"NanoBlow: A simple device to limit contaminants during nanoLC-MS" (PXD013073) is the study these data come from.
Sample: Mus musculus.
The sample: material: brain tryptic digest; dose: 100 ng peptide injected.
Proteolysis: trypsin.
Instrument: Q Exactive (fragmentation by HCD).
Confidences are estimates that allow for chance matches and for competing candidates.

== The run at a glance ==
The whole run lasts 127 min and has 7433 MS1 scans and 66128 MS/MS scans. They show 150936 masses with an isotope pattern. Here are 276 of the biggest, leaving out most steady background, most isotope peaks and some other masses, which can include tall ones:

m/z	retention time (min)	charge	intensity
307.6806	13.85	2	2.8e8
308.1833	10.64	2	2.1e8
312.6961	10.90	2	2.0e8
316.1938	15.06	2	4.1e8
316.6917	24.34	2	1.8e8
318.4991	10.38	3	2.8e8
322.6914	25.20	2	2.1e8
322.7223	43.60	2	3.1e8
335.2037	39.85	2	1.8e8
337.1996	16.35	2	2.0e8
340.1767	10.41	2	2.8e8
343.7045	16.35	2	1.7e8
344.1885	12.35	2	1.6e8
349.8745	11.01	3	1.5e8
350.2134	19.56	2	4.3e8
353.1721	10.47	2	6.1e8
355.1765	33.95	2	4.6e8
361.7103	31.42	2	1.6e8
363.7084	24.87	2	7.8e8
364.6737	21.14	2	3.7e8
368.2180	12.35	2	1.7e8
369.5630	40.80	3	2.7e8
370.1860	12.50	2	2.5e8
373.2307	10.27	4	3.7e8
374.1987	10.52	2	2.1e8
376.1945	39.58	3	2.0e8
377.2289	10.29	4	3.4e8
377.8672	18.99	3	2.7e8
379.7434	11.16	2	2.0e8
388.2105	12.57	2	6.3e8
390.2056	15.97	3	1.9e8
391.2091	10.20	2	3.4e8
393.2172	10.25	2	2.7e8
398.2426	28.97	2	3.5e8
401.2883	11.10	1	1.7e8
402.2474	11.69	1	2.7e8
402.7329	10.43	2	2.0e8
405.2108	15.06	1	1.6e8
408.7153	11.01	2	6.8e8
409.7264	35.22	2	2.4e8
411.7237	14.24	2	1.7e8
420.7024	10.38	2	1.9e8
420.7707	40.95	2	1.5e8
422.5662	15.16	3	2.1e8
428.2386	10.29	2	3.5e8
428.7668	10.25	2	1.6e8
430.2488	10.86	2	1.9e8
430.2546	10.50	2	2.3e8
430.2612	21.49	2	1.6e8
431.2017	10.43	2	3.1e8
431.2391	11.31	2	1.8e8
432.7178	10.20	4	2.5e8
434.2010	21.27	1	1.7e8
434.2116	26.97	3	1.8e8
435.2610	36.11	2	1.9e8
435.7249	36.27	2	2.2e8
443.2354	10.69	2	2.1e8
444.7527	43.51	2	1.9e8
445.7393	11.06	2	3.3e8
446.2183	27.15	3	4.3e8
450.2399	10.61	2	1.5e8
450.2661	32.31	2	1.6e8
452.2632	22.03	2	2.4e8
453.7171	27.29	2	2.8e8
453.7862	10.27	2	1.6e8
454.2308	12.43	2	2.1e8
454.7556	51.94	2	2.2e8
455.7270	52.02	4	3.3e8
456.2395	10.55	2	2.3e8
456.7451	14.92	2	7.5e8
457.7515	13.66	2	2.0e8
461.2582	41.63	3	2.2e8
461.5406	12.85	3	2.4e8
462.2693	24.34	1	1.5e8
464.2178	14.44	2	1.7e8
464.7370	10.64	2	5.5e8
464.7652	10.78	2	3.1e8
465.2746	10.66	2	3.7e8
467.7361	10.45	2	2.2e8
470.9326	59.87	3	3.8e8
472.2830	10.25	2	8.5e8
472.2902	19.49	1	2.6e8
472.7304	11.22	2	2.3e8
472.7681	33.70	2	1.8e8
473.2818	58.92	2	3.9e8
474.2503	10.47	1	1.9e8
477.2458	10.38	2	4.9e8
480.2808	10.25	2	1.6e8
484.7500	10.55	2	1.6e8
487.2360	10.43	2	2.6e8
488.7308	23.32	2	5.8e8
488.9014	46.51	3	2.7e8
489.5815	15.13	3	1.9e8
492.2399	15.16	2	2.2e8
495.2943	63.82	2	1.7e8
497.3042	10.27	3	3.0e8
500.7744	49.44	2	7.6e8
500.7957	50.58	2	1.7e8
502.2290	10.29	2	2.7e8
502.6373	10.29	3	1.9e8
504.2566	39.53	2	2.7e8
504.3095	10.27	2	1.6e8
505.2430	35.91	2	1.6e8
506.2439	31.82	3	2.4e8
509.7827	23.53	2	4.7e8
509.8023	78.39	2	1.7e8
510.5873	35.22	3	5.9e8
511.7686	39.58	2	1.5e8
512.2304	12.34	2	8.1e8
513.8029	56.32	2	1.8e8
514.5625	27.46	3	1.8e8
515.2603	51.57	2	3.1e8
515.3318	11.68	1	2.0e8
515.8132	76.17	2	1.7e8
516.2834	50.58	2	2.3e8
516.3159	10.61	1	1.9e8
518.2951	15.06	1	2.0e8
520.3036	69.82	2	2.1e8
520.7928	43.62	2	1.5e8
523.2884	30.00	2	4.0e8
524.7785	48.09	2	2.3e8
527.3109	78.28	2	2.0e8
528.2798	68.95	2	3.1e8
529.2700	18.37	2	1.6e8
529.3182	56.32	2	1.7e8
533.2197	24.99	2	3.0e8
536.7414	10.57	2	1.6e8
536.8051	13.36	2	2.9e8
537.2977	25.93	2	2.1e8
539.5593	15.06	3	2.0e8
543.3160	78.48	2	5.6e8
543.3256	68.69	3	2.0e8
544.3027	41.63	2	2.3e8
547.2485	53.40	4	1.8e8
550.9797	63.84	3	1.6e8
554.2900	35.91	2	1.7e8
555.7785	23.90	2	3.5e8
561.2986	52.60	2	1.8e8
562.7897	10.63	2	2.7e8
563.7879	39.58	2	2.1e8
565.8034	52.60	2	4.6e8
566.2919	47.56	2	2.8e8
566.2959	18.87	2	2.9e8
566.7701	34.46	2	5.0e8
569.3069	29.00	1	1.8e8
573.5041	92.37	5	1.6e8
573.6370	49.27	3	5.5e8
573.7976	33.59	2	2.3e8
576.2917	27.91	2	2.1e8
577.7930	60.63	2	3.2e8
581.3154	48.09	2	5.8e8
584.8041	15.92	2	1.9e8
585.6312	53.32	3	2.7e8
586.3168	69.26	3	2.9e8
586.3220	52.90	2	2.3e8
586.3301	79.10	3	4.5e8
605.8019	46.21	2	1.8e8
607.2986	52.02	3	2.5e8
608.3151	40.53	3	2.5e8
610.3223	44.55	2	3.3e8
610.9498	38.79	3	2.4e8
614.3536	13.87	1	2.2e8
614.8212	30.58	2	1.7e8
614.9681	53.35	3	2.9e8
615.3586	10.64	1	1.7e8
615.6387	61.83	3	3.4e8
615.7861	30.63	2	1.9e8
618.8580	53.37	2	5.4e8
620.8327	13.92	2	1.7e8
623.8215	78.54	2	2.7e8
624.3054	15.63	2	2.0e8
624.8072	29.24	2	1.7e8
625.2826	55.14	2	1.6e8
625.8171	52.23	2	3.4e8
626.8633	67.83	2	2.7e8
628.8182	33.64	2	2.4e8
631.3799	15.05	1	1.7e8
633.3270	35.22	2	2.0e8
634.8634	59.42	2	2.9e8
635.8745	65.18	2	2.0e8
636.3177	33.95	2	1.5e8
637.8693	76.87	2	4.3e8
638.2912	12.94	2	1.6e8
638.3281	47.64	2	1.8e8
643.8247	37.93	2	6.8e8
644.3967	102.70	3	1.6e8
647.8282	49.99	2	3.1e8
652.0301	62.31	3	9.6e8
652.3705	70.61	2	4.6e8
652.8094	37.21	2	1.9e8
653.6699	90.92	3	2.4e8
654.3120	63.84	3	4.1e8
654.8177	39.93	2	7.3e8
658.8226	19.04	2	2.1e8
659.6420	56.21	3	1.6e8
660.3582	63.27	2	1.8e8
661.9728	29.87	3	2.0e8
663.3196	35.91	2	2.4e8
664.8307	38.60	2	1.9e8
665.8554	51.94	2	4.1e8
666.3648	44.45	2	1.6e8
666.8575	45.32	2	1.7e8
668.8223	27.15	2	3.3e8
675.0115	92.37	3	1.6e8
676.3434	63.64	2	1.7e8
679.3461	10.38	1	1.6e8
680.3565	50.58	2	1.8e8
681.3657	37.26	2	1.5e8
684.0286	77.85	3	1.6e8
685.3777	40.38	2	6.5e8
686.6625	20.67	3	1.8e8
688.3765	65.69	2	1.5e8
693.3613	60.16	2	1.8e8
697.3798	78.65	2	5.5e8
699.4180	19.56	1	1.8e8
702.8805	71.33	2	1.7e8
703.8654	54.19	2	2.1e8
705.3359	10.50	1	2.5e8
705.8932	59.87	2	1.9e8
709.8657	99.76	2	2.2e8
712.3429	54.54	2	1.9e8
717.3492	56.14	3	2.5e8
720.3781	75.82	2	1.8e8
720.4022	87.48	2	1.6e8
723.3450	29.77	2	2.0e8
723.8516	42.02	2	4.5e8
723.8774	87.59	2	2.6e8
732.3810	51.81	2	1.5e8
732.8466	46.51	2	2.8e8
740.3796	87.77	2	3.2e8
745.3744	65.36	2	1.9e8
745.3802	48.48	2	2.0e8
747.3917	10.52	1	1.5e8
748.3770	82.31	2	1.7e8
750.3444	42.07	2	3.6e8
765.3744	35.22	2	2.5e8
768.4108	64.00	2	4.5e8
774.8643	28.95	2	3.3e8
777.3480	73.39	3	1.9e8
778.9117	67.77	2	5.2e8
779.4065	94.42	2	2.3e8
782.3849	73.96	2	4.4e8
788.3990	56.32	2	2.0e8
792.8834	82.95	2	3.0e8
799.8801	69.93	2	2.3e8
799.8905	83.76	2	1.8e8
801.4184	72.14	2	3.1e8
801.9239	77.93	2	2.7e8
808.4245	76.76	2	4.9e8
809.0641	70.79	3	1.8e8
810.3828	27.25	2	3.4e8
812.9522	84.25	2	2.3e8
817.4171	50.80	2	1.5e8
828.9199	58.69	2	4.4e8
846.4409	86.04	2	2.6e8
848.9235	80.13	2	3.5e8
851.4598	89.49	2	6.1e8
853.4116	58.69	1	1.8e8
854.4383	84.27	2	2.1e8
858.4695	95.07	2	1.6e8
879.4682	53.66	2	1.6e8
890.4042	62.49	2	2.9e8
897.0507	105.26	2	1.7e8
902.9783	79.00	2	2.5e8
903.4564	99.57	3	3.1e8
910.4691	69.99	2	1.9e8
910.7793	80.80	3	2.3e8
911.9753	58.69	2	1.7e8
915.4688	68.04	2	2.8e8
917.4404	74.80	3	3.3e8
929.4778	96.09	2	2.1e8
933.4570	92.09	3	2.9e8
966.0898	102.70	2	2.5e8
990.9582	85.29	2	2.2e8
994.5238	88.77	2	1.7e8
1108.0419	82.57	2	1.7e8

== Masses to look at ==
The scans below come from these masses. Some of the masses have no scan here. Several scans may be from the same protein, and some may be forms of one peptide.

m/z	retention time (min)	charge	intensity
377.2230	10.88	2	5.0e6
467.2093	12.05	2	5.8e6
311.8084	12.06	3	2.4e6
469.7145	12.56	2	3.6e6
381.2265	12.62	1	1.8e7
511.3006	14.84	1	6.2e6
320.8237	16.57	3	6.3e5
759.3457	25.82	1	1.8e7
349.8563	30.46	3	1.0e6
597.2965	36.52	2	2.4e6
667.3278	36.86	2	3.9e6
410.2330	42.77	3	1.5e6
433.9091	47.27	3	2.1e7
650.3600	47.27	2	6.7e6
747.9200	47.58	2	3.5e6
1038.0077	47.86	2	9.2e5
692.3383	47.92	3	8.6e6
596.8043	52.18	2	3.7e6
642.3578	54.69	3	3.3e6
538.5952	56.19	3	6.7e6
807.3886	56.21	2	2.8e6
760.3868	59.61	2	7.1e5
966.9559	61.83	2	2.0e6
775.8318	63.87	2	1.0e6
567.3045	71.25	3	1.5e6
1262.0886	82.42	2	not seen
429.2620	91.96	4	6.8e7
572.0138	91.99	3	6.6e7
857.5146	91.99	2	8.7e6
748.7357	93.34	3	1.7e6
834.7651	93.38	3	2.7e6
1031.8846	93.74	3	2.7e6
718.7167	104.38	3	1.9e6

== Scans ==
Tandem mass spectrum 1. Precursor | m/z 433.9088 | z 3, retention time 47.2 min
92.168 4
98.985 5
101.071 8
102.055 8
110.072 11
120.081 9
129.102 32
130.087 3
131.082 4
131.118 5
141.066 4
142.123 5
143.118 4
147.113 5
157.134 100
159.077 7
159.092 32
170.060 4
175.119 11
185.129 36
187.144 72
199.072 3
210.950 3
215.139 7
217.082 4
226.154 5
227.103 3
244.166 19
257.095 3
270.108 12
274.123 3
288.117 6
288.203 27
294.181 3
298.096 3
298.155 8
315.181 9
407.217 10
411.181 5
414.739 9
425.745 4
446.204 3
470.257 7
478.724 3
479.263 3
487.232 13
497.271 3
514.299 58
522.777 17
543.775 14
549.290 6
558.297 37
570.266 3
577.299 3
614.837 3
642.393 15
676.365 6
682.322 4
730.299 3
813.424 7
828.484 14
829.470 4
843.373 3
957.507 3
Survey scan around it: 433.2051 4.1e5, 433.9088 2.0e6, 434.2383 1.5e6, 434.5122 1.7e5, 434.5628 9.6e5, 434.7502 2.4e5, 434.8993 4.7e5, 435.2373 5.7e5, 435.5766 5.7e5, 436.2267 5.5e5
Assignments: y1+ 175.119 | y2+ 288.203 | y4+ 514.299 | y5+ 642.393 | y6++ 414.739 | y7+ 957.507 | y7++ 479.263 | y8++ 522.777 | y9++ 558.297 | y10++ 614.837 | b2+ 185.129 | y4-NH3+ 497.271 | y7-H2O++ 470.257 | y9-H2O++ 549.290 | a2+ 157.134 | int. AS-CO 131.082 | int. AS-H2O 141.066 | int. AS 159.077 | int. SE-H2O 199.072 | int. SE 217.082 | int. KP 226.154 | int. PE 227.103 | int. ASE-H2O 270.108 | int. ASE 288.117 | int. WK 315.181 | imm E 102.055 | imm W 159.092
Rank 1: ALASEWKPEIR (prob. 99%)
Source protein: Neural cell adhesion molecule 1 (Ncam1, P13595)

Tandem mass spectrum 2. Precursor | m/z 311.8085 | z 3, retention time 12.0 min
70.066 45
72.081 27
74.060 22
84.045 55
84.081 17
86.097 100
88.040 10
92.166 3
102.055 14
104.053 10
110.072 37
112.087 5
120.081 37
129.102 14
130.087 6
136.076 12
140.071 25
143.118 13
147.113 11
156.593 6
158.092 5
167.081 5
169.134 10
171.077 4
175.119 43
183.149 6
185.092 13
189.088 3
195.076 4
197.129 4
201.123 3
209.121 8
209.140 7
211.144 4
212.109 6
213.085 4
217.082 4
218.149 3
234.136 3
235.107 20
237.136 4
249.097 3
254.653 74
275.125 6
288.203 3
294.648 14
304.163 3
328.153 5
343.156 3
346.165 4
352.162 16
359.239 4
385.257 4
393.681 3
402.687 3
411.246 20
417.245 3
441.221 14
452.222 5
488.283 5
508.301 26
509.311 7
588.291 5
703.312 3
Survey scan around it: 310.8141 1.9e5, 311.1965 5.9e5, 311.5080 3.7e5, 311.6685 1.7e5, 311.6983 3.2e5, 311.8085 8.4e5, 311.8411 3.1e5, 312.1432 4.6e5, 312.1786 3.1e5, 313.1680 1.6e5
Assignments: y1+ 175.119 | y2++ 156.593 | y3+ 441.221 | y4+ 588.291 | y4++ 294.648 | y5+ 703.312 | y5++ 352.162 | y6++ 402.687 | y1-NH3+ 158.092 | y3-H2O++ 212.109 | y5-H2O++ 343.156 | y6-H2O++ 393.681 | b2-H2O+ 213.085 | a1+ 102.055 | imm T 74.060 | imm E-H2O 84.045 | imm D 88.040 | imm H 110.072 | imm R-NH3 112.087 | imm F 120.081
Rank 1: ETDFEHR (prob. 99%)
Source protein: ATP-dependent 6-phosphofructokinase, liver type (Pfkl, P12382)

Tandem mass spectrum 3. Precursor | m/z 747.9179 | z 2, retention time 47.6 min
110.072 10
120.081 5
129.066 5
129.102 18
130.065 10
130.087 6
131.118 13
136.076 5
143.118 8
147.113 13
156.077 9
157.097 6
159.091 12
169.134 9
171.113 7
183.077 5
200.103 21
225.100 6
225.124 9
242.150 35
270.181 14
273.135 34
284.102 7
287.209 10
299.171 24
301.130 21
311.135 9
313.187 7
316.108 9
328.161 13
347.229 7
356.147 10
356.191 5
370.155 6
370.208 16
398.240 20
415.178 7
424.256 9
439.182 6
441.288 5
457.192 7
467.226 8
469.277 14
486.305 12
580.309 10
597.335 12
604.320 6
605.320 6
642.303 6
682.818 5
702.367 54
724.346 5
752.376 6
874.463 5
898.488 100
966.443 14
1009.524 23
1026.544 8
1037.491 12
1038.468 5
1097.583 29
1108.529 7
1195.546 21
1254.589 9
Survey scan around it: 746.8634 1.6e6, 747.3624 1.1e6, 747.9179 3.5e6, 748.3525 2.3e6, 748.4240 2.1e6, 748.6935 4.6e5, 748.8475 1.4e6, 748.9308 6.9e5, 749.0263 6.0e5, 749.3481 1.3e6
Assignments: y1+ 147.113 | y3+ 347.229 | y5+ 605.320 | y6+ 702.367 | y8+ 898.488 | y9+ 1026.544 | y10+ 1097.583 | b2+ 157.097 | b3+ 270.181 | b4+ 398.240 | b5+ 469.277 | b6+ 597.335 | y1-NH3+ 130.087 | y9-NH3+ 1009.524 | y11-H2O++ 604.320 | b6-NH3+ 580.309 | a2+ 129.102 | int. GL-CO 143.118 | int. GL 171.113 | int. QA 200.103 | int. LQ 242.150 | int. GLQ 299.171 | int. LQA 313.187 | int. QAQ 328.161 | int. PEE 356.147 | int. GLQA 370.208 | int. PEET 457.192
Rank 1: VGLQAQPVPEETVK (prob. 99%)
Source protein: Ankyrin-3 (Ank3, G5E8K5)

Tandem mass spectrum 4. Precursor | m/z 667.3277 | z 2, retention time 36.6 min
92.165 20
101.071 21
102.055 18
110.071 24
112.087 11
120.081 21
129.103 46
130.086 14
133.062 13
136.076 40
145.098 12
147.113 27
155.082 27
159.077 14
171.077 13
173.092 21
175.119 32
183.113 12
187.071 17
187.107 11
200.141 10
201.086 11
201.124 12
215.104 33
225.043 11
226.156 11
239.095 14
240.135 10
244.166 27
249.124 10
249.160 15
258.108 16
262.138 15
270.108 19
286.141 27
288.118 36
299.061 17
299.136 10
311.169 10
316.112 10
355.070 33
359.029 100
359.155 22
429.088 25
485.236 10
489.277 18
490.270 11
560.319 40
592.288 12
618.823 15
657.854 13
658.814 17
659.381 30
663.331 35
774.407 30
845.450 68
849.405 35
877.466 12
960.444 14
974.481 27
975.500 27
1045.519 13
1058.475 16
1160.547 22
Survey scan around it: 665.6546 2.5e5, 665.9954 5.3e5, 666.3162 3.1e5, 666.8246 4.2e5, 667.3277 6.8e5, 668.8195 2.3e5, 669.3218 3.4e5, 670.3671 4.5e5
Assignments: y1+ 147.113 | y2+ 244.166 | y6+ 592.288 | y7+ 663.331 | y8+ 849.405 | b2+ 215.104 | b3+ 286.141 | b5+ 485.236 | y1-H2O+ 129.103 | y1-NH3+ 130.086 | y2-H2O+ 226.156 | y9-NH3+ 960.444 | a2+ 187.107 | precursor-NH3++ 658.814 | imm Q 101.071
Rank 1: VDAAQWASSSSPK (prob. 98%)
Source protein: Isoform 2 of Interactor protein for cytohesin exchange factors 1 (Ipcef1, Q5DU31-2)
Probable co-eluting peptide: ATDAEADVASLNR (2+), giving b2+ 173.092 | y1+ 175.119 | b3+ 288.118 | b4+ 359.155 | y4+ 489.277 | y5+ 560.319 | y6+ 659.381 | y7+ 774.407 | y8+ 845.450

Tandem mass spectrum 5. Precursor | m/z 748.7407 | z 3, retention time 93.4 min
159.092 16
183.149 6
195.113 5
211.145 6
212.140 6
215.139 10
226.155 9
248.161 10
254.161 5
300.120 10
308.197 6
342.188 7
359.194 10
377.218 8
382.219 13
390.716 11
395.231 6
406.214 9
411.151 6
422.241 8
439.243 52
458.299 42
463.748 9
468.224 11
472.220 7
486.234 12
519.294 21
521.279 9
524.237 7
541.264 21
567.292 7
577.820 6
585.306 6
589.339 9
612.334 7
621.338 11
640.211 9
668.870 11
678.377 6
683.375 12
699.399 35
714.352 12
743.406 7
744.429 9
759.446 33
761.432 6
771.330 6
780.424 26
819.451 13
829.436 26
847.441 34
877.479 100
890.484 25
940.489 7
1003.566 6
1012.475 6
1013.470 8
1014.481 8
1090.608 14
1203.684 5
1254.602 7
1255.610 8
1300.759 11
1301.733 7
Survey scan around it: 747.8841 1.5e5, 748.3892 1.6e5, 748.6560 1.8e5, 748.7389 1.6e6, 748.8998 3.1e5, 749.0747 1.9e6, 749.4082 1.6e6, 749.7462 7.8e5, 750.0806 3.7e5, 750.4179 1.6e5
Assignments: y2+ 248.161 | y4+ 458.299 | y5+ 589.339 | y7+ 759.446 | y8+ 890.484 | y9+ 1003.566 | y10+ 1090.608 | y11+ 1203.684 | y13++ 699.399 | b4+ 382.219 | b9+ 847.441 | b11++ 521.279 | b12++ 577.820 | b13++ 621.338 | b15++ 743.406 | b9-H2O+ 829.436 | b10-H2O++ 463.748 | b13-H2O++ 612.334 | b14-H2O++ 668.870 | b17-H2O++ 819.451 | int. PPL 308.197 | int. LMP 342.188 | int. SPPL 395.231
Rank 1: GAPRPPPSSPPLSIMGLMPLTK (prob. 90%)
Source protein: Gamma-aminobutyric acid type B receptor subunit 2 (Gabbr2, Q80T41)
Probable co-eluting peptide: EIWGVEPSDLQIPPPNLPKD (3+), giving y3+ 359.194 | b4+ 486.234 | b5+ 585.306 | y6+ 683.375 | y7+ 780.424 | y8+ 877.479 | b11+ 1254.602

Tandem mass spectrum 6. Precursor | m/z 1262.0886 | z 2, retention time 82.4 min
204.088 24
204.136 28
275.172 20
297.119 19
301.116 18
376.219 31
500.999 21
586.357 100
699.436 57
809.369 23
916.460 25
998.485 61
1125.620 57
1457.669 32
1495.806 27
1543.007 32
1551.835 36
Assignments: y2+ 204.136 | y3+ 275.172 | y4+ 376.219 | y6+ 586.357 | y7+ 699.436 | y11+ 1125.620 | y19++ 998.485
Rank 1: YSYNPFDGPNENPEAELPLTAGK (prob. 90%)
Source protein: RIMS-binding protein 2 (Rimbp2, Q80U40)

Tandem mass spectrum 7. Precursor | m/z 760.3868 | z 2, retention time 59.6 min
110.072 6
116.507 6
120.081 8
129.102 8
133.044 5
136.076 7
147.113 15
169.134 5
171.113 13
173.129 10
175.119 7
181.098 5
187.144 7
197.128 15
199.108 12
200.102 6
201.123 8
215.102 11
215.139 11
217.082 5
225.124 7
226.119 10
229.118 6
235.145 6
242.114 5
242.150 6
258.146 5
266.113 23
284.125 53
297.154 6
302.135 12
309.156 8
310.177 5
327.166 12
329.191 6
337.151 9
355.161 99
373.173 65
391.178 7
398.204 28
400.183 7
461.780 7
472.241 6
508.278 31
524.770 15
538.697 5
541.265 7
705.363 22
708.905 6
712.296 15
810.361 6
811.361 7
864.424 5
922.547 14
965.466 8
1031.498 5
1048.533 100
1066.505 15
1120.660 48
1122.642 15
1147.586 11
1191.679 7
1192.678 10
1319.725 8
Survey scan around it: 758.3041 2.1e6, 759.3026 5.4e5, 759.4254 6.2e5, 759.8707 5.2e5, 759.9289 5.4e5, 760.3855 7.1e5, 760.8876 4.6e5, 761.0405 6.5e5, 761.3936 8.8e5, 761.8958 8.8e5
Assignments: y1+ 147.113 | y2+ 310.177 | y4+ 508.278 | y9+ 1048.533 | y9++ 524.770 | b2+ 215.102 | b3+ 302.135 | b4+ 373.173 | b5+ 472.241 | y1-H2O+ 129.102 | y9-NH3+ 1031.498 | b3-H2O+ 284.125 | b4-H2O+ 355.161 | int. VP-CO 169.134 | int. AV 171.113 | int. PT-H2O 181.098 | int. VP 197.128 | int. PT 199.108 | int. SE 217.082 | int. SAV 258.146 | int. PSENL 541.265 | imm Y 136.076
Rank 1: (+42.01)-ATSAVPSENLPTYK (prob. 99%)
Source protein: Ras-related protein M-Ras (Mras, O08989)

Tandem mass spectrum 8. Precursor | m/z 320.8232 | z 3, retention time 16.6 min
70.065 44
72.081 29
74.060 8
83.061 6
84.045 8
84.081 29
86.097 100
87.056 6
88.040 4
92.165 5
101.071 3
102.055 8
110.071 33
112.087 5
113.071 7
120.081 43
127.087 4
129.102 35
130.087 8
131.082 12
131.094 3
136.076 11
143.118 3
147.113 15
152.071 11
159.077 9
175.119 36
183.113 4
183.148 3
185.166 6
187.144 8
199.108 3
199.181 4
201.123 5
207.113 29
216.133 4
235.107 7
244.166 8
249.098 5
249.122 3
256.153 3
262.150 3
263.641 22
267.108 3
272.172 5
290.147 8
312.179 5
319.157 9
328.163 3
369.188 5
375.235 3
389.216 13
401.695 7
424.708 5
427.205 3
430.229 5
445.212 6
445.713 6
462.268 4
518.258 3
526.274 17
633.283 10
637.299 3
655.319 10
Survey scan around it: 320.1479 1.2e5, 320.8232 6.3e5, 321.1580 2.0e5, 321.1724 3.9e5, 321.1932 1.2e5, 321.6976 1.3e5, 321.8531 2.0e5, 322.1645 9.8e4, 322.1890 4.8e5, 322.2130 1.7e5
Assignments: y1+ 175.119 | y2+ 290.147 | y3+ 389.216 | y4+ 526.274 | y4++ 263.641 | y5+ 655.319 | y5++ 328.163 | y6++ 401.695 | y7++ 445.212 | b2+ 159.077 | y5-H2O++ 319.157 | a2+ 131.082 | imm V 72.081 | imm E-H2O 84.045 | imm D 88.040 | imm E 102.055 | imm H 110.071 | imm R-NH3 112.087 | imm F 120.081 | y7++ M+1 445.713
Rank 1: ASFEHVDR (prob. 99%)
Source protein: Ras-related protein M-Ras (Mras, O08989)

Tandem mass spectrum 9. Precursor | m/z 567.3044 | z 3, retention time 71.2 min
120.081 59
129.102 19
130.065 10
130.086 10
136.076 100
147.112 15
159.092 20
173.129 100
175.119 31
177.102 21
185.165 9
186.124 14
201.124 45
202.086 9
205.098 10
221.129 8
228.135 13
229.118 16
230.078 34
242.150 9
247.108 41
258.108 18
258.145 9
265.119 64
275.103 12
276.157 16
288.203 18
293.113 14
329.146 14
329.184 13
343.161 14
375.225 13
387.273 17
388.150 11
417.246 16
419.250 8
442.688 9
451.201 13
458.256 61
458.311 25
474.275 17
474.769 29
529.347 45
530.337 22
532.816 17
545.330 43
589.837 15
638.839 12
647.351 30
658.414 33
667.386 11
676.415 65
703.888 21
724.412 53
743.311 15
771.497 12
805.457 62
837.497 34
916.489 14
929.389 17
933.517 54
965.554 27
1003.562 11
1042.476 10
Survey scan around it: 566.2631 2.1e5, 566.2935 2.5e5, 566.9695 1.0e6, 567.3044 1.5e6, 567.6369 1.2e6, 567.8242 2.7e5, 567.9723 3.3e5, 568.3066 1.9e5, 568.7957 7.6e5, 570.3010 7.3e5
Assignments: y1+ 147.112 | y2+ 276.157 | y3+ 375.225 | y5+ 545.330 | y6+ 658.414 | y7+ 771.497 | b7+ 743.311 | b8+ 929.389 | b9+ 1042.476 | y1-H2O+ 129.102 | y1-NH3+ 130.086 | y2-H2O+ 258.145 | imm Y 136.076 | imm W 159.092
Rank 1: YGEGHQAWIIGIVEK (prob. 98%)
Source protein: Selenide, water dikinase 1 (Sephs1, Q8BH69)
Probable co-eluting peptide: SLQEFAAVLR (2+), giving y1+ 175.119 | b2+ 201.124 | y2+ 288.203 | b3+ 329.184 | y3+ 387.273 | y4+ 458.311 | y5+ 529.347 | y6+ 676.415 | y7+ 805.457 | y8+ 933.517

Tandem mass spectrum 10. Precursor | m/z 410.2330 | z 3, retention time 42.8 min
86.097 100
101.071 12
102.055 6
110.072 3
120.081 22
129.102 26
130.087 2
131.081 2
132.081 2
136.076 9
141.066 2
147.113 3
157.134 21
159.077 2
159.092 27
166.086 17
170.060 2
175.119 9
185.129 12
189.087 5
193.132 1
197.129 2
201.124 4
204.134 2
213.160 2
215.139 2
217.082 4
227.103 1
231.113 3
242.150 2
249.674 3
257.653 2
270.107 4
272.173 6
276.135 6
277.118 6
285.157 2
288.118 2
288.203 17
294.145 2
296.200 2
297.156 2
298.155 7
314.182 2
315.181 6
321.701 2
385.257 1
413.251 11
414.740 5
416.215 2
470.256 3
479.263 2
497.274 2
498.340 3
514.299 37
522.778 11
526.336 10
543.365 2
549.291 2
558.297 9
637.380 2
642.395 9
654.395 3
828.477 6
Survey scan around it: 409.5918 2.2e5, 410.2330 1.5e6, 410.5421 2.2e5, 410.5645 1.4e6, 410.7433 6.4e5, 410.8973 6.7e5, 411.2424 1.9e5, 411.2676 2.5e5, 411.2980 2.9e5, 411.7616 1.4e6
Compared with scan 1, this peptide measures about 71.03 Da lighter. The peaks in common include that scan's y1+, y2+, y4+, y5+, y6++, y7++, y8++ and y9++.
Assignments: y1+ 175.119 | y2+ 288.203 | y4+ 514.299 | y4++ 257.653 | y5+ 642.395 | y5++ 321.701 | y6+ 828.477 | y6++ 414.740 | y7++ 479.263 | y8++ 522.778 | y9++ 558.297 | b2+ 185.129 | y4-NH3+ 497.274 | y7-H2O++ 470.256 | y9-H2O++ 549.291 | a2+ 157.134 | int. AS-CO 131.081 | int. AS-H2O 141.066 | int. AS 159.077 | int. SE-CO 189.087 | int. SE 217.082 | int. PE 227.103 | int. ASE-H2O 270.107 | int. ASE 288.118 | int. WK 315.181 | imm L/I 86.097 | imm E 102.055 | imm W 159.092
Rank 1: LASEWKPEIR (prob. 99%)
Source protein: Neural cell adhesion molecule 1 (Ncam1, P13595)

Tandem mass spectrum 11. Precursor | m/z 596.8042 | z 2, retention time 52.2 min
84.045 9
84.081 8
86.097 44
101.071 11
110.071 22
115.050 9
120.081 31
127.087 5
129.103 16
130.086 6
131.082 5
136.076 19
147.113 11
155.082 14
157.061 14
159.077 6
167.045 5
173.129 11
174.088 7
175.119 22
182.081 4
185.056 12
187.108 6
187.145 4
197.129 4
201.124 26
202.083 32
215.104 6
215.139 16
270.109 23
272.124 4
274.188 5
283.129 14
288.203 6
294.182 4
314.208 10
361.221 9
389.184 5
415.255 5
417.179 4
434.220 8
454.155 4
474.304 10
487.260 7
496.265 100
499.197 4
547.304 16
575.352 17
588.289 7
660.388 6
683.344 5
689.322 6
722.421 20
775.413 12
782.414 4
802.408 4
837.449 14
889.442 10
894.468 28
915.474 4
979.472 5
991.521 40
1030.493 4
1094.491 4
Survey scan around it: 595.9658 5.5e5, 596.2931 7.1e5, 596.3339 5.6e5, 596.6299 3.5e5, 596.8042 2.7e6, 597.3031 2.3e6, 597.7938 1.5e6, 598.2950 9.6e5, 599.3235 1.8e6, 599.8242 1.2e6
Assignments: y1+ 175.119 | y2+ 274.188 | y3+ 361.221 | y4+ 474.304 | y5+ 575.352 | y6+ 722.421 | y7+ 837.449 | y8+ 894.468 | y9+ 991.521 | y9++ 496.265 | b2+ 202.083 | y9-H2O++ 487.260 | b2-NH3+ 185.056 | b5-NH3+ 454.155 | a2+ 174.088 | precursor-NH3++ 588.289 | int. PG-CO 127.087 | int. PG 155.082 | int. LS-CO 173.129 | int. SV 187.108 | int. TL-CO 187.145 | int. TL-H2O 197.129 | int. LS 201.124 | int. TL 215.139 | int. PGD 270.109 | int. PGDF 417.179 | imm L/I 86.097 | imm F 120.081
Rank 1: SNPGDFTLSVR (prob. 99%)
Source protein: Tyrosine-protein phosphatase non-receptor type 11 (Ptpn11, P35235)

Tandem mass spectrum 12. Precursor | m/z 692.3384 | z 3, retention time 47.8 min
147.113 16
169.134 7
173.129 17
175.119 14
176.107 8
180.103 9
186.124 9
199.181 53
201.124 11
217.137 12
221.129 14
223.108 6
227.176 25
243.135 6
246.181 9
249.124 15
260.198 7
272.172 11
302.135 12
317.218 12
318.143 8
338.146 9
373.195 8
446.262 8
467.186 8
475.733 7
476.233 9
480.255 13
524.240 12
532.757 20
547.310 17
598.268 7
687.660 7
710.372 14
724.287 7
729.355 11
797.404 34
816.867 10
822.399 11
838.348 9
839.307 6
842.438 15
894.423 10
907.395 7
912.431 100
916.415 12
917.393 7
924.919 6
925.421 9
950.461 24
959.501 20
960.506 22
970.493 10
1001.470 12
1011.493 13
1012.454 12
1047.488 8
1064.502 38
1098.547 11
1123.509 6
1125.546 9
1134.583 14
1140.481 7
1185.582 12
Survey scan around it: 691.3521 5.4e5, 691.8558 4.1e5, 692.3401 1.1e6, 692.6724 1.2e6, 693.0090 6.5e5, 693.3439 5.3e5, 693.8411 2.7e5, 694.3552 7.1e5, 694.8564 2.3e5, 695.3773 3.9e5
Assignments: y1+ 147.113 | y2+ 246.181 | y3+ 317.218 | y4+ 446.262 | y5+ 547.310 | y6+ 710.372 | y7+ 797.404 | y8+ 912.431 | y9+ 1011.493 | y10+ 1125.546 | y16++ 924.919 | b2+ 227.176 | b7+ 822.399 | b8+ 950.461 | b8++ 475.733 | b9+ 1064.502 | b9++ 532.757 | y8-H2O+ 894.423 | b9-NH3++ 524.240 | a2+ 199.181 | int. LE 243.135 | int. VDS 302.135 | int. EAH 338.146 | int. EAHE 467.186 | y16++ M+1 925.421
Rank 1: LLEAHEEQNVDSYTEAVK (prob. 99%)
Source protein: Alpha-soluble NSF attachment protein (Napa, Q9DB05)

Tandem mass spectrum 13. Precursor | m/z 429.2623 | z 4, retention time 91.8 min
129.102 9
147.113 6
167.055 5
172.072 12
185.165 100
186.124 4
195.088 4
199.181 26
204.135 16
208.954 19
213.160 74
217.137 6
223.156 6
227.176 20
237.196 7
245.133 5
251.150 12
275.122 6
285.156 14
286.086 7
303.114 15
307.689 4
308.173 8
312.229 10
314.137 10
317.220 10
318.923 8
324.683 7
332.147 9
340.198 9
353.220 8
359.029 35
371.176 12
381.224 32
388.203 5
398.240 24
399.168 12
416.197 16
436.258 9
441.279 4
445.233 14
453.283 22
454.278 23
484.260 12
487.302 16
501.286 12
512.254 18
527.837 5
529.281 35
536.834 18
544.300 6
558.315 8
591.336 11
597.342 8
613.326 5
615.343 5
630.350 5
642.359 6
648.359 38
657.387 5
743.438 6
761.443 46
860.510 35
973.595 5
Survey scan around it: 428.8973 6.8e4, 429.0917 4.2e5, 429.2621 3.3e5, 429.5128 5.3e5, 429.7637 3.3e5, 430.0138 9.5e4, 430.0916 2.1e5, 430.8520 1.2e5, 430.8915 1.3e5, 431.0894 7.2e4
Assignments: y1+ 147.113 | y2+ 204.135 | y3+ 317.220 | y4+ 454.278 | y5+ 591.336 | y6+ 648.359 | y6++ 324.683 | y7+ 761.443 | y7++ 381.224 | y8+ 860.510 | y9+ 973.595 | y9++ 487.302 | y10++ 536.834 | b2+ 227.176 | b4+ 398.240 | b5+ 529.281 | b6+ 642.359 | y1-H2O+ 129.102 | y2-H2O+ 186.124 | b5-NH3+ 512.254 | a2+ 199.181 | a5+ 501.286 | int. GN 172.072 | int. IV-CO 185.165 | int. GH 195.088 | int. IV 213.160 | int. MI-CO 217.137 | int. HL-CO 223.156 | int. MI 245.133 | int. HL 251.150 | int. LGN 285.156 | int. GNM 303.114 | int. LGH 308.173 | int. VIV 312.229 | int. GHH 332.147 | int. LGNM 416.197 | int. LGHH 445.233
Rank 1: LLGNMIVIVLGHHLGK (prob. 99%)
Source protein: Beta-globin (Hbb-bs, A8DUK4)

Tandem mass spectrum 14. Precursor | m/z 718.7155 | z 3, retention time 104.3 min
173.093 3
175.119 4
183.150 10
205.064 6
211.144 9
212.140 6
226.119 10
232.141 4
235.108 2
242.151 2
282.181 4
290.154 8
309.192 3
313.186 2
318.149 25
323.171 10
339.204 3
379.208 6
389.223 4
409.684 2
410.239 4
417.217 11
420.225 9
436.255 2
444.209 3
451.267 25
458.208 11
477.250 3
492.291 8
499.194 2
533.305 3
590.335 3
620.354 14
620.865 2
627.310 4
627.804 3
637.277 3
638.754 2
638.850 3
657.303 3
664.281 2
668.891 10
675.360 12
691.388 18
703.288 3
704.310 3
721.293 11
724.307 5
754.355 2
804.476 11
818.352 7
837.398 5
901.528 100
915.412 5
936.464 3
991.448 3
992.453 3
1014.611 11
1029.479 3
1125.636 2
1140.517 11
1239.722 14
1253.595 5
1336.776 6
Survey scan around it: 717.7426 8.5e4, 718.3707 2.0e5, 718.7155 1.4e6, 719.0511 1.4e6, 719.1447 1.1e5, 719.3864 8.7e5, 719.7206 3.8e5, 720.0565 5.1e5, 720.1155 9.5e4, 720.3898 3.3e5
Assignments: y1+ 175.119 | y2+ 232.141 | y3+ 379.208 | y4+ 492.291 | y5+ 620.354 | y6+ 691.388 | y7+ 804.476 | y8+ 901.528 | y8++ 451.267 | y9+ 1014.611 | y11+ 1239.722 | y12+ 1336.776 | y12++ 668.891 | b2+ 205.064 | b3+ 318.149 | b4+ 417.217 | b6+ 664.281 | b8+ 818.352 | b9+ 915.412 | b11+ 1140.517 | b12+ 1253.595 | y10-NH3+ 1125.636 | b7-CH4SO+ 657.303 | b7-H2O+ 703.288 | b8-CH4SO+ 754.355 | a3+ 290.154 | a4+ 389.223 | int. LP-CO 183.150 | int. LP 211.144 | int. PQ 226.119 | int. QL 242.151 | int. PLA 282.181 | int. LAQ 313.186 | int. PPQ 323.171 | int. PQL 339.204 | int. PLAQ 410.239 | int. PPPQ 420.225 | int. PPQL 436.255 | int. PPPQL 533.305
Rank 1: M(+15.99)GLVSC(+57.02)GPPPQLPLAQIFGR (prob. 99%)
Source protein: Brevican core protein (Bcan, Q61361)

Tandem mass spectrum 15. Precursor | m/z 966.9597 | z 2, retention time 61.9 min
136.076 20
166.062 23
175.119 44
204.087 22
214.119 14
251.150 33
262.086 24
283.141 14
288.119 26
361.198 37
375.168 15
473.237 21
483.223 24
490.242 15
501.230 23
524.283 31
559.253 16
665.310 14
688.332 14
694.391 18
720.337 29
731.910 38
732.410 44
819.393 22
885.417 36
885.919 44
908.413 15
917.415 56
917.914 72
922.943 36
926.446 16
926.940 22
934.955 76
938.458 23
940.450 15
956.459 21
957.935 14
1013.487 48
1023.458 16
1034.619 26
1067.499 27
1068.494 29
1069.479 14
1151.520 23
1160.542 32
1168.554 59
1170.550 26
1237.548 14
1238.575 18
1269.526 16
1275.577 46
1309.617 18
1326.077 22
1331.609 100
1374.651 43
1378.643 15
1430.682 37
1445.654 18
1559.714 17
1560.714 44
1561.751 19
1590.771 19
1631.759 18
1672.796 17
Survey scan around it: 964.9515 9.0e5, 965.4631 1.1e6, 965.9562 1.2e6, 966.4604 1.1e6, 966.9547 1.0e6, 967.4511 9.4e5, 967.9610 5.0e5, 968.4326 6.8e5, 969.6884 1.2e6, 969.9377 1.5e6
Assignments: y1+ 175.119 | y2+ 361.198 | y3+ 490.242 | y5+ 720.337 | y6+ 819.393 | y7+ 956.459 | y8+ 1013.487 | y9+ 1160.542 | y10+ 1275.577 | y11+ 1374.651 | y15++ 917.415 | b5+ 559.253 | y7-H2O+ 938.458 | y15-CH4SO++ 885.417 | y15-H2O++ 908.413 | precursor-CH4SO++ 934.955 | precursor-H2O++ 957.935 | y15-CH4SO++ M+1 885.919 | y15++ M+1 917.914
Rank 1: VPM(+15.99)NTVDFGHVTEEWR (prob. 99%)
Source protein: Synaptotagmin-1 (Syt1, P46096)

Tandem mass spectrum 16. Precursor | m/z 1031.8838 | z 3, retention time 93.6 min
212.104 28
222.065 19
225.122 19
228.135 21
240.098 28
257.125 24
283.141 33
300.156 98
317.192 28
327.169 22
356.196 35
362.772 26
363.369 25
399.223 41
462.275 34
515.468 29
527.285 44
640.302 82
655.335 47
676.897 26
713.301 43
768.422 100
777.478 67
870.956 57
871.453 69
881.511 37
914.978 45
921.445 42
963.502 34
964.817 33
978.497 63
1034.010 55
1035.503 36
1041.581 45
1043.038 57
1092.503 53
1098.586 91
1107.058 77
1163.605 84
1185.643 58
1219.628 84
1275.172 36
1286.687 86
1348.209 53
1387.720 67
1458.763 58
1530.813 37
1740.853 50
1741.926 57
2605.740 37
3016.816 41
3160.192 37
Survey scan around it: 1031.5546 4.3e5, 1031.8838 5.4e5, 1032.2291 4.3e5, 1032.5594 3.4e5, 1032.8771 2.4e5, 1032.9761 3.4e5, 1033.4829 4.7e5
Assignments: y3+ 317.192 | y7+ 777.478 | y9+ 1041.581 | y10+ 1098.586 | y11+ 1185.643 | y12+ 1286.687 | y13+ 1387.720 | y14+ 1458.763 | y17++ 870.956 | y20++ 978.497 | y21++ 1043.038 | y22++ 1107.058 | y23++ 1163.605 | y26++ 1348.209 | b3+ 300.156 | b4+ 399.223 | b5+ 527.285 | b6+ 655.335 | b7+ 768.422 | b8+ 881.511 | y21-H2O++ 1034.010 | y25-H2O++ 1275.172 | int. PN 212.104 | int. VQ 228.135 | int. QQ 257.125 | int. PNA 283.141 | int. VQQ 356.196 | y17++ M+1 871.453
Rank 1: ADIVQQLLQQ(+0.98)GASPNAATTSGYTPLHLAAR (prob. 60%); else ADIVQQLLQ(+0.98)QGASPNAATTSGYTPLHLAAR (prob. 15%); else ADIVQQLLQQGASPN(+0.98)AATTSGYTPLHLAAR (prob. 15%); else ADIVQQLLQQGASPNAATTSGYTPLHLAAR with an M+1 precursor (prob. 10%)
Source protein: Ankyrin-3 (Ank3, G5E8K5)

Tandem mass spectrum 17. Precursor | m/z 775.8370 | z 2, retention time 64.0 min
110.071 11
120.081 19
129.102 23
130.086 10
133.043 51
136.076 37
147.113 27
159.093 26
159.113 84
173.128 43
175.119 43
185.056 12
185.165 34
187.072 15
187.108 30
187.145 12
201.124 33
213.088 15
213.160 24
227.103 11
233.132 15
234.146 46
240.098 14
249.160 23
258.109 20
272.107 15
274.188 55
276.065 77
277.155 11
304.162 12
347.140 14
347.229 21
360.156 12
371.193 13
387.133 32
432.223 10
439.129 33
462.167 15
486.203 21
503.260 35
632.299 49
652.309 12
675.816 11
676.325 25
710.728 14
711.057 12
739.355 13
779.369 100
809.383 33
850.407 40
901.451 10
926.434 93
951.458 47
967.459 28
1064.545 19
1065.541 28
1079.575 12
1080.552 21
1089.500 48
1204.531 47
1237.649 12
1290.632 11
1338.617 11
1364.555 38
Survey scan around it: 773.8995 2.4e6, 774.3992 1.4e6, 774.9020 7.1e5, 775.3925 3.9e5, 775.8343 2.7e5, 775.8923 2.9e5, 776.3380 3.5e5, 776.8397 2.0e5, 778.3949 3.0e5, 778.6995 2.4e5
Assignments: y1+ 175.119 | y2+ 304.162 | y3+ 432.223 | y4+ 503.260 | y5+ 632.299 | y6+ 779.369 | y7+ 926.434 | y8+ 1089.500 | y9+ 1204.531 | y10+ 1364.555 | b2+ 187.108 | b3+ 347.140 | b4+ 462.167 | a2+ 159.113 | int. C(+57.02)DY 439.129 | imm F 120.081 | imm C(cam) 133.043 | imm Y 136.076
Rank 1: SVC(+57.02)DYFFEAQER (prob. 99%)
Source protein: AP-3 complex subunit mu-2 (Ap3m2, Q8R2R9)

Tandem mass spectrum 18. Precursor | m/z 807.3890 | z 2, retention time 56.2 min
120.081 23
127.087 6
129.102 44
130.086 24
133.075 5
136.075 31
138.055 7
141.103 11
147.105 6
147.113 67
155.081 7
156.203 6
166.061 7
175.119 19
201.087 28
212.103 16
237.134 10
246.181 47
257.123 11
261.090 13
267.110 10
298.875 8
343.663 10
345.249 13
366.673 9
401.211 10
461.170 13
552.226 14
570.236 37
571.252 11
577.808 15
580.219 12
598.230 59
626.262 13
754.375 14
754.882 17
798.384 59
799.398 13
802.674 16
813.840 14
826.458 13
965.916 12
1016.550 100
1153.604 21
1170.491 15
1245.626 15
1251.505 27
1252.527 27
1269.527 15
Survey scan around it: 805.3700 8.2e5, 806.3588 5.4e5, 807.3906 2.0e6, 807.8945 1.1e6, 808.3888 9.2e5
Assignments: y1+ 147.113 | y2+ 246.181 | y3+ 345.249 | y8+ 1016.550 | y9+ 1153.604 | b2+ 201.087 | b4+ 461.170 | b5+ 598.230 | b10+ 1269.527 | y1-H2O+ 129.102 | y1-NH3+ 130.086 | b5-H2O+ 580.219 | b10-H2O+ 1251.505 | b10-H2O++ 626.262 | a5+ 570.236 | precursor-H2O++ 798.384 | int. ME 261.090 | int. EH 267.110 | int. PYFY 571.252 | imm F 120.081 | imm Y 136.075
Rank 1: EAMEHPYFYTVVK (prob. 99%)
Source protein: Casein kinase II subunit alpha (Csnk2a1, Q60737)

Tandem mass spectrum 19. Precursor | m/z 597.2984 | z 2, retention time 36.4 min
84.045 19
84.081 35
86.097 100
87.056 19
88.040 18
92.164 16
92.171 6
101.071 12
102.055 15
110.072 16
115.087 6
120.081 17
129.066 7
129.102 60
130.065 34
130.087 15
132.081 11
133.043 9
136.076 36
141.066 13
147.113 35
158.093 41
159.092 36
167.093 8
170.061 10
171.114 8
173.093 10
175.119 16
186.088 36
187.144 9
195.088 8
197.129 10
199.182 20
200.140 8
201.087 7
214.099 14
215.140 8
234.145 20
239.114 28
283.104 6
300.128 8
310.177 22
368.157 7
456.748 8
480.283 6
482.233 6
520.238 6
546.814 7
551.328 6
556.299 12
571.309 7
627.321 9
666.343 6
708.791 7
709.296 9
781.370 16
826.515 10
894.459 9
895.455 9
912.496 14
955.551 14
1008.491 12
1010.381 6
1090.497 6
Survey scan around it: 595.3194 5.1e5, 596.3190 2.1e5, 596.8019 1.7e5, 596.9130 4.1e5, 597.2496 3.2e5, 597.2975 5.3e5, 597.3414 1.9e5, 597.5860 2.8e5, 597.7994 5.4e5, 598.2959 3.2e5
Assignments: y1+ 147.113 | y2+ 310.177 | y4+ 480.283 | y5+ 551.328 | y6+ 666.343 | y7+ 781.370 | y8+ 894.459 | y9+ 1008.491 | b2+ 186.088 | b3+ 300.128 | y1-H2O+ 129.102 | y1-NH3+ 130.087 | b3-NH3+ 283.104 | a1+ 87.056 | a2+ 158.093 | imm K-NH3 84.081 | imm L/I 86.097 | imm D 88.040 | imm Y 136.076 | y8+ M+1 895.455
Rank 1: NANIDDAGIYK (prob. 99%)
Source protein: Neural cell adhesion molecule 1 (Ncam1, P13595)

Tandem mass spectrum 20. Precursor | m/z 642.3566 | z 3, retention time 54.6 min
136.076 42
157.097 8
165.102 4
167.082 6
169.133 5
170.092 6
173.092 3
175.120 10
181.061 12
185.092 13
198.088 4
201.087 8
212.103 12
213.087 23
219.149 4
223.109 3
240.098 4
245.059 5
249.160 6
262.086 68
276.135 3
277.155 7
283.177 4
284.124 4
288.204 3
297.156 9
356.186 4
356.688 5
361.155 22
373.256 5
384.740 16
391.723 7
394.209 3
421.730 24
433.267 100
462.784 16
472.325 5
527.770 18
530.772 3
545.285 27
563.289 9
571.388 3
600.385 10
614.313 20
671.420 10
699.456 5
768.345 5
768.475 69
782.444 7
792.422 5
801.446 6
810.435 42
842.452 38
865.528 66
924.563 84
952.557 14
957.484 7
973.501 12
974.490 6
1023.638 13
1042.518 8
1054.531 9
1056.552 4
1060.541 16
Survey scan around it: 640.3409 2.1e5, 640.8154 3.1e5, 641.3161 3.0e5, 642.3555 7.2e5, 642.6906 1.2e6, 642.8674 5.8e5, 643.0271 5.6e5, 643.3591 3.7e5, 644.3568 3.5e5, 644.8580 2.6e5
Assignments: y1+ 175.120 | y3+ 373.256 | y4+ 472.325 | y5+ 600.385 | y6+ 671.420 | y7+ 768.475 | y7++ 384.740 | y8+ 865.528 | y8++ 433.267 | y9+ 952.557 | b6+ 614.313 | b7++ 356.186 | b8+ 810.435 | b9+ 973.501 | b10+ 1060.541 | b10++ 530.772 | b8-H2O+ 792.422 | b10-H2O+ 1042.518 | a8+ 782.444 | int. SP-CO 157.097 | int. SP-H2O 167.082 | int. SP 185.092 | int. GGP 212.103 | int. PAQ 297.156 | int. PPAQ 394.209 | imm Y 136.076
Rank 1: KLEEGGPVYSPPAQVVVR (prob. 99%)
Source protein: Mitochondrial proton/calcium exchanger protein (Letm1, Q9Z2I0)

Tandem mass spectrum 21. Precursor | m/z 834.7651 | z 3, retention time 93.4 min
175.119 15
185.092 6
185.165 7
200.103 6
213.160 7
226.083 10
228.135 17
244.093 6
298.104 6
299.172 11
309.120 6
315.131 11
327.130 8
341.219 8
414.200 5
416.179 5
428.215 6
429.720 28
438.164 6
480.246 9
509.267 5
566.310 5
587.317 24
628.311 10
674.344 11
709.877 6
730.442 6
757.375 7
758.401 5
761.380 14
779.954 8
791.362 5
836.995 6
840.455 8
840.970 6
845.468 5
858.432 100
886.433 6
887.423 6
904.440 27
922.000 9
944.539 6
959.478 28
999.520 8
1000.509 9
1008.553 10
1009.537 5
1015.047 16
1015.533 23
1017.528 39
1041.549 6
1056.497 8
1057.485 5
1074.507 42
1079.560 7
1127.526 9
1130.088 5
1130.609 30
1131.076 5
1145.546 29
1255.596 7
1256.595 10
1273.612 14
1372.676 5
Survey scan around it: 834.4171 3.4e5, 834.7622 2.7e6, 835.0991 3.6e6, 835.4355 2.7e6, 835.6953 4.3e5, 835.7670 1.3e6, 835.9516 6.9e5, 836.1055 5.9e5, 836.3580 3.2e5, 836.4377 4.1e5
Assignments: y1+ 175.119 | y5+ 587.317 | y6+ 674.344 | y7+ 761.380 | y8+ 858.432 | y8++ 429.720 | y9+ 959.478 | y9++ 480.246 | y10+ 1074.507 | y11+ 1145.546 | y12+ 1273.612 | y13+ 1372.676 | b3+ 299.172 | b4+ 428.215 | b7+ 757.375 | b8+ 904.440 | b9+ 1017.528 | b10+ 1130.609 | y10-H2O+ 1056.497 | y10-NH3+ 1057.485 | y11-H2O+ 1127.526 | y12-H2O+ 1255.596 | b8-H2O+ 886.433 | b8-NH3+ 887.423 | b9-H2O+ 999.520 | b9-NH3+ 1000.509 | int. PS 185.092 | int. LV-CO 185.165 | int. QA 200.103 | int. LV 213.160 | int. VQ 228.135 | int. GQE 315.131 | int. LVQ 341.219 | int. VQAD 414.200 | int. QADT 416.179 | y12-H2O+ M+1 1256.595
Rank 1: IGQESLEFILVQADTPSSPSIDR (prob. 99%)
Source protein: Neural cell adhesion molecule 1 (Ncam1, P13595)

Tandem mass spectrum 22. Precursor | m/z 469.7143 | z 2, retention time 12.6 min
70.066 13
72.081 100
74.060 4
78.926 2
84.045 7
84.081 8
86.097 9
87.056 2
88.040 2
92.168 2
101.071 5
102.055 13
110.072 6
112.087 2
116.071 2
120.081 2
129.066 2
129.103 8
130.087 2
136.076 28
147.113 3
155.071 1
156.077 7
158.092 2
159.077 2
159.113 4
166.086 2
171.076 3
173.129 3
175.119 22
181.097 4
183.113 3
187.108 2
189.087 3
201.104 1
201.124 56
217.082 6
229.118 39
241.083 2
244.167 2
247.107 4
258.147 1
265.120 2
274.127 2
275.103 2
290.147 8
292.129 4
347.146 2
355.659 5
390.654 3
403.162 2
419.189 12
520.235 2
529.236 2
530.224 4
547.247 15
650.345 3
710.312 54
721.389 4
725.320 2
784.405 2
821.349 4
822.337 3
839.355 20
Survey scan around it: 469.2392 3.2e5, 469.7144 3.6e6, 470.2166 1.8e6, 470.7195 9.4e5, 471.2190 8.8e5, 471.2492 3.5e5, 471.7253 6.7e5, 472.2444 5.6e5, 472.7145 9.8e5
Assignments: y1+ 175.119 | y2+ 290.147 | y3+ 419.189 | y4+ 547.247 | y4++ 274.127 | y5+ 710.312 | y5++ 355.659 | y6+ 839.355 | b2+ 229.118 | y1-NH3+ 158.092 | y4-H2O+ 529.236 | y4-NH3+ 530.224 | y4-H2O++ 265.120 | y5-NH3++ 347.146 | y6-H2O+ 821.349 | a2+ 201.124 | int. YQ 292.129 | imm V 72.081 | imm E-H2O 84.045 | imm D 88.040 | imm Q 101.071 | imm E 102.055 | imm R-NH3 112.087 | imm Y 136.076
Rank 1: VEYQEDR (prob. 99%)
Source protein: Adenylyl cyclase-associated protein 2 (Cap2, Q9CYT6)

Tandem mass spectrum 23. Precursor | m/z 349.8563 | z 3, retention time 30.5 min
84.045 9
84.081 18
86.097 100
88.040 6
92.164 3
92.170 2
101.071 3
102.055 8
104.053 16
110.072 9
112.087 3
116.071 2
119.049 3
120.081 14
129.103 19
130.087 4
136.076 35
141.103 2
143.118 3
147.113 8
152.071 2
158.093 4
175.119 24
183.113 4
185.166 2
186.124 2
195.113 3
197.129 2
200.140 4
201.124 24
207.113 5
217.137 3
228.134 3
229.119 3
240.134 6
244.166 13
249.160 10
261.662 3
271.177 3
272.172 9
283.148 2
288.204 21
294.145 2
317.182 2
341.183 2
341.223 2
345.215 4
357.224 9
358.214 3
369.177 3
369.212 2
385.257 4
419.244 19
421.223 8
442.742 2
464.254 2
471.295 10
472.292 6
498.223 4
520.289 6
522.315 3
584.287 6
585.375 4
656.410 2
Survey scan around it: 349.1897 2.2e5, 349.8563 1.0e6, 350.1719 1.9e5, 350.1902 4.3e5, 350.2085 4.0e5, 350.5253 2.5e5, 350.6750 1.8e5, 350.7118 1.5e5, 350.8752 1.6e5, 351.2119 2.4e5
Assignments: y1+ 175.119 | y2+ 288.204 | y3+ 419.244 | y1-NH3+ 158.093 | y2-NH3+ 271.177 | b4-H2O+ 498.223 | a1+ 102.055 | int. LMI 358.214 | imm E-H2O 84.045 | imm K-NH3 84.081 | imm L/I 86.097 | imm M 104.053 | imm R-NH3 112.087
Rank 1: EEEKLMIR (prob. 35%)
Source protein: Ryanodine receptor 2 (Ryr2, E9Q401), if the peptide is right

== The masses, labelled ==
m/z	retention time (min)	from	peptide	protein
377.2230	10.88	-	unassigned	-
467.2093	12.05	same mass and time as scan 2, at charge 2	ETDFEHR	Pfkl
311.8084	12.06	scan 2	ETDFEHR	Pfkl
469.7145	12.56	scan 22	VEYQEDR	Cap2
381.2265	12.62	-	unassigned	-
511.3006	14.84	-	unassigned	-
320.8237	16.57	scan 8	ASFEHVDR	Mras
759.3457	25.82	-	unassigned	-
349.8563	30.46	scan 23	EEEKLMIR (only a guess)	Ryr2, if the peptide is right
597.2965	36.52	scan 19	NANIDDAGIYK	Ncam1
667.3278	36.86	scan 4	VDAAQWASSSSPK	Ipcef1
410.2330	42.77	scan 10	LASEWKPEIR	Ncam1
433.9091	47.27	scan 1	ALASEWKPEIR	Ncam1
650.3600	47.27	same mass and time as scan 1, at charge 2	ALASEWKPEIR	Ncam1
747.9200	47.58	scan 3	VGLQAQPVPEETVK	Ank3
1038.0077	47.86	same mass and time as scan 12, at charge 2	LLEAHEEQNVDSYTEAVK	Napa
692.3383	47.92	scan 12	LLEAHEEQNVDSYTEAVK	Napa
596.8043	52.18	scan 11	SNPGDFTLSVR	Ptpn11
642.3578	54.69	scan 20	KLEEGGPVYSPPAQVVVR	Letm1
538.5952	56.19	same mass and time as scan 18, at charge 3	EAMEHPYFYTVVK	Csnk2a1
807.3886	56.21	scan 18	EAMEHPYFYTVVK	Csnk2a1
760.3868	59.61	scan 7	(+42.01)-ATSAVPSENLPTYK	Mras
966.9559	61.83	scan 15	VPM(+15.99)NTVDFGHVTEEWR	Syt1
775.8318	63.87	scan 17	SVC(+57.02)DYFFEAQER	Ap3m2
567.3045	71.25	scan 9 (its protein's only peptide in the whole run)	YGEGHQAWIIGIVEK	Sephs1 (rests on one peptide)
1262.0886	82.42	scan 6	YSYNPFDGPNENPEAELPLTAGK	Rimbp2
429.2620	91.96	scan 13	LLGNMIVIVLGHHLGK	Hbb-bs
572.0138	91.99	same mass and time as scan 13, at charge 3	LLGNMIVIVLGHHLGK	Hbb-bs
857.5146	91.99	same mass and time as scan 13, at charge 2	LLGNMIVIVLGHHLGK	Hbb-bs
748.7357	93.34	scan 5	GAPRPPPSSPPLSIMGLMPLTK	Gabbr2
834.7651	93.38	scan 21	IGQESLEFILVQADTPSSPSIDR	Ncam1
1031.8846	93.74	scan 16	ADIVQQLLQQ(+0.98)GASPNAATTSGYTPLHLAAR (modification uncertain)	Ank3
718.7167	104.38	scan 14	M(+15.99)GLVSC(+57.02)GPPPQLPLAQIFGR	Bcan

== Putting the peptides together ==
- Scans 1, 10, 19 and 21: 4 peptides of Neural cell adhesion molecule 1 (Ncam1, P13595). These scans cover residues 85-95, 486-508 and 641-651 of its 1115 residues.
- Scans 3 and 16: 2 peptides of Ankyrin-3 (Ank3, G5E8K5). These scans cover residues 495-524 and 1178-1191 of its 1961 residues.
- Scans 7 and 8: 2 peptides of Ras-related protein M-Ras (Mras, O08989). These scans cover residues 2-15 and 98-105 of its 208 residues.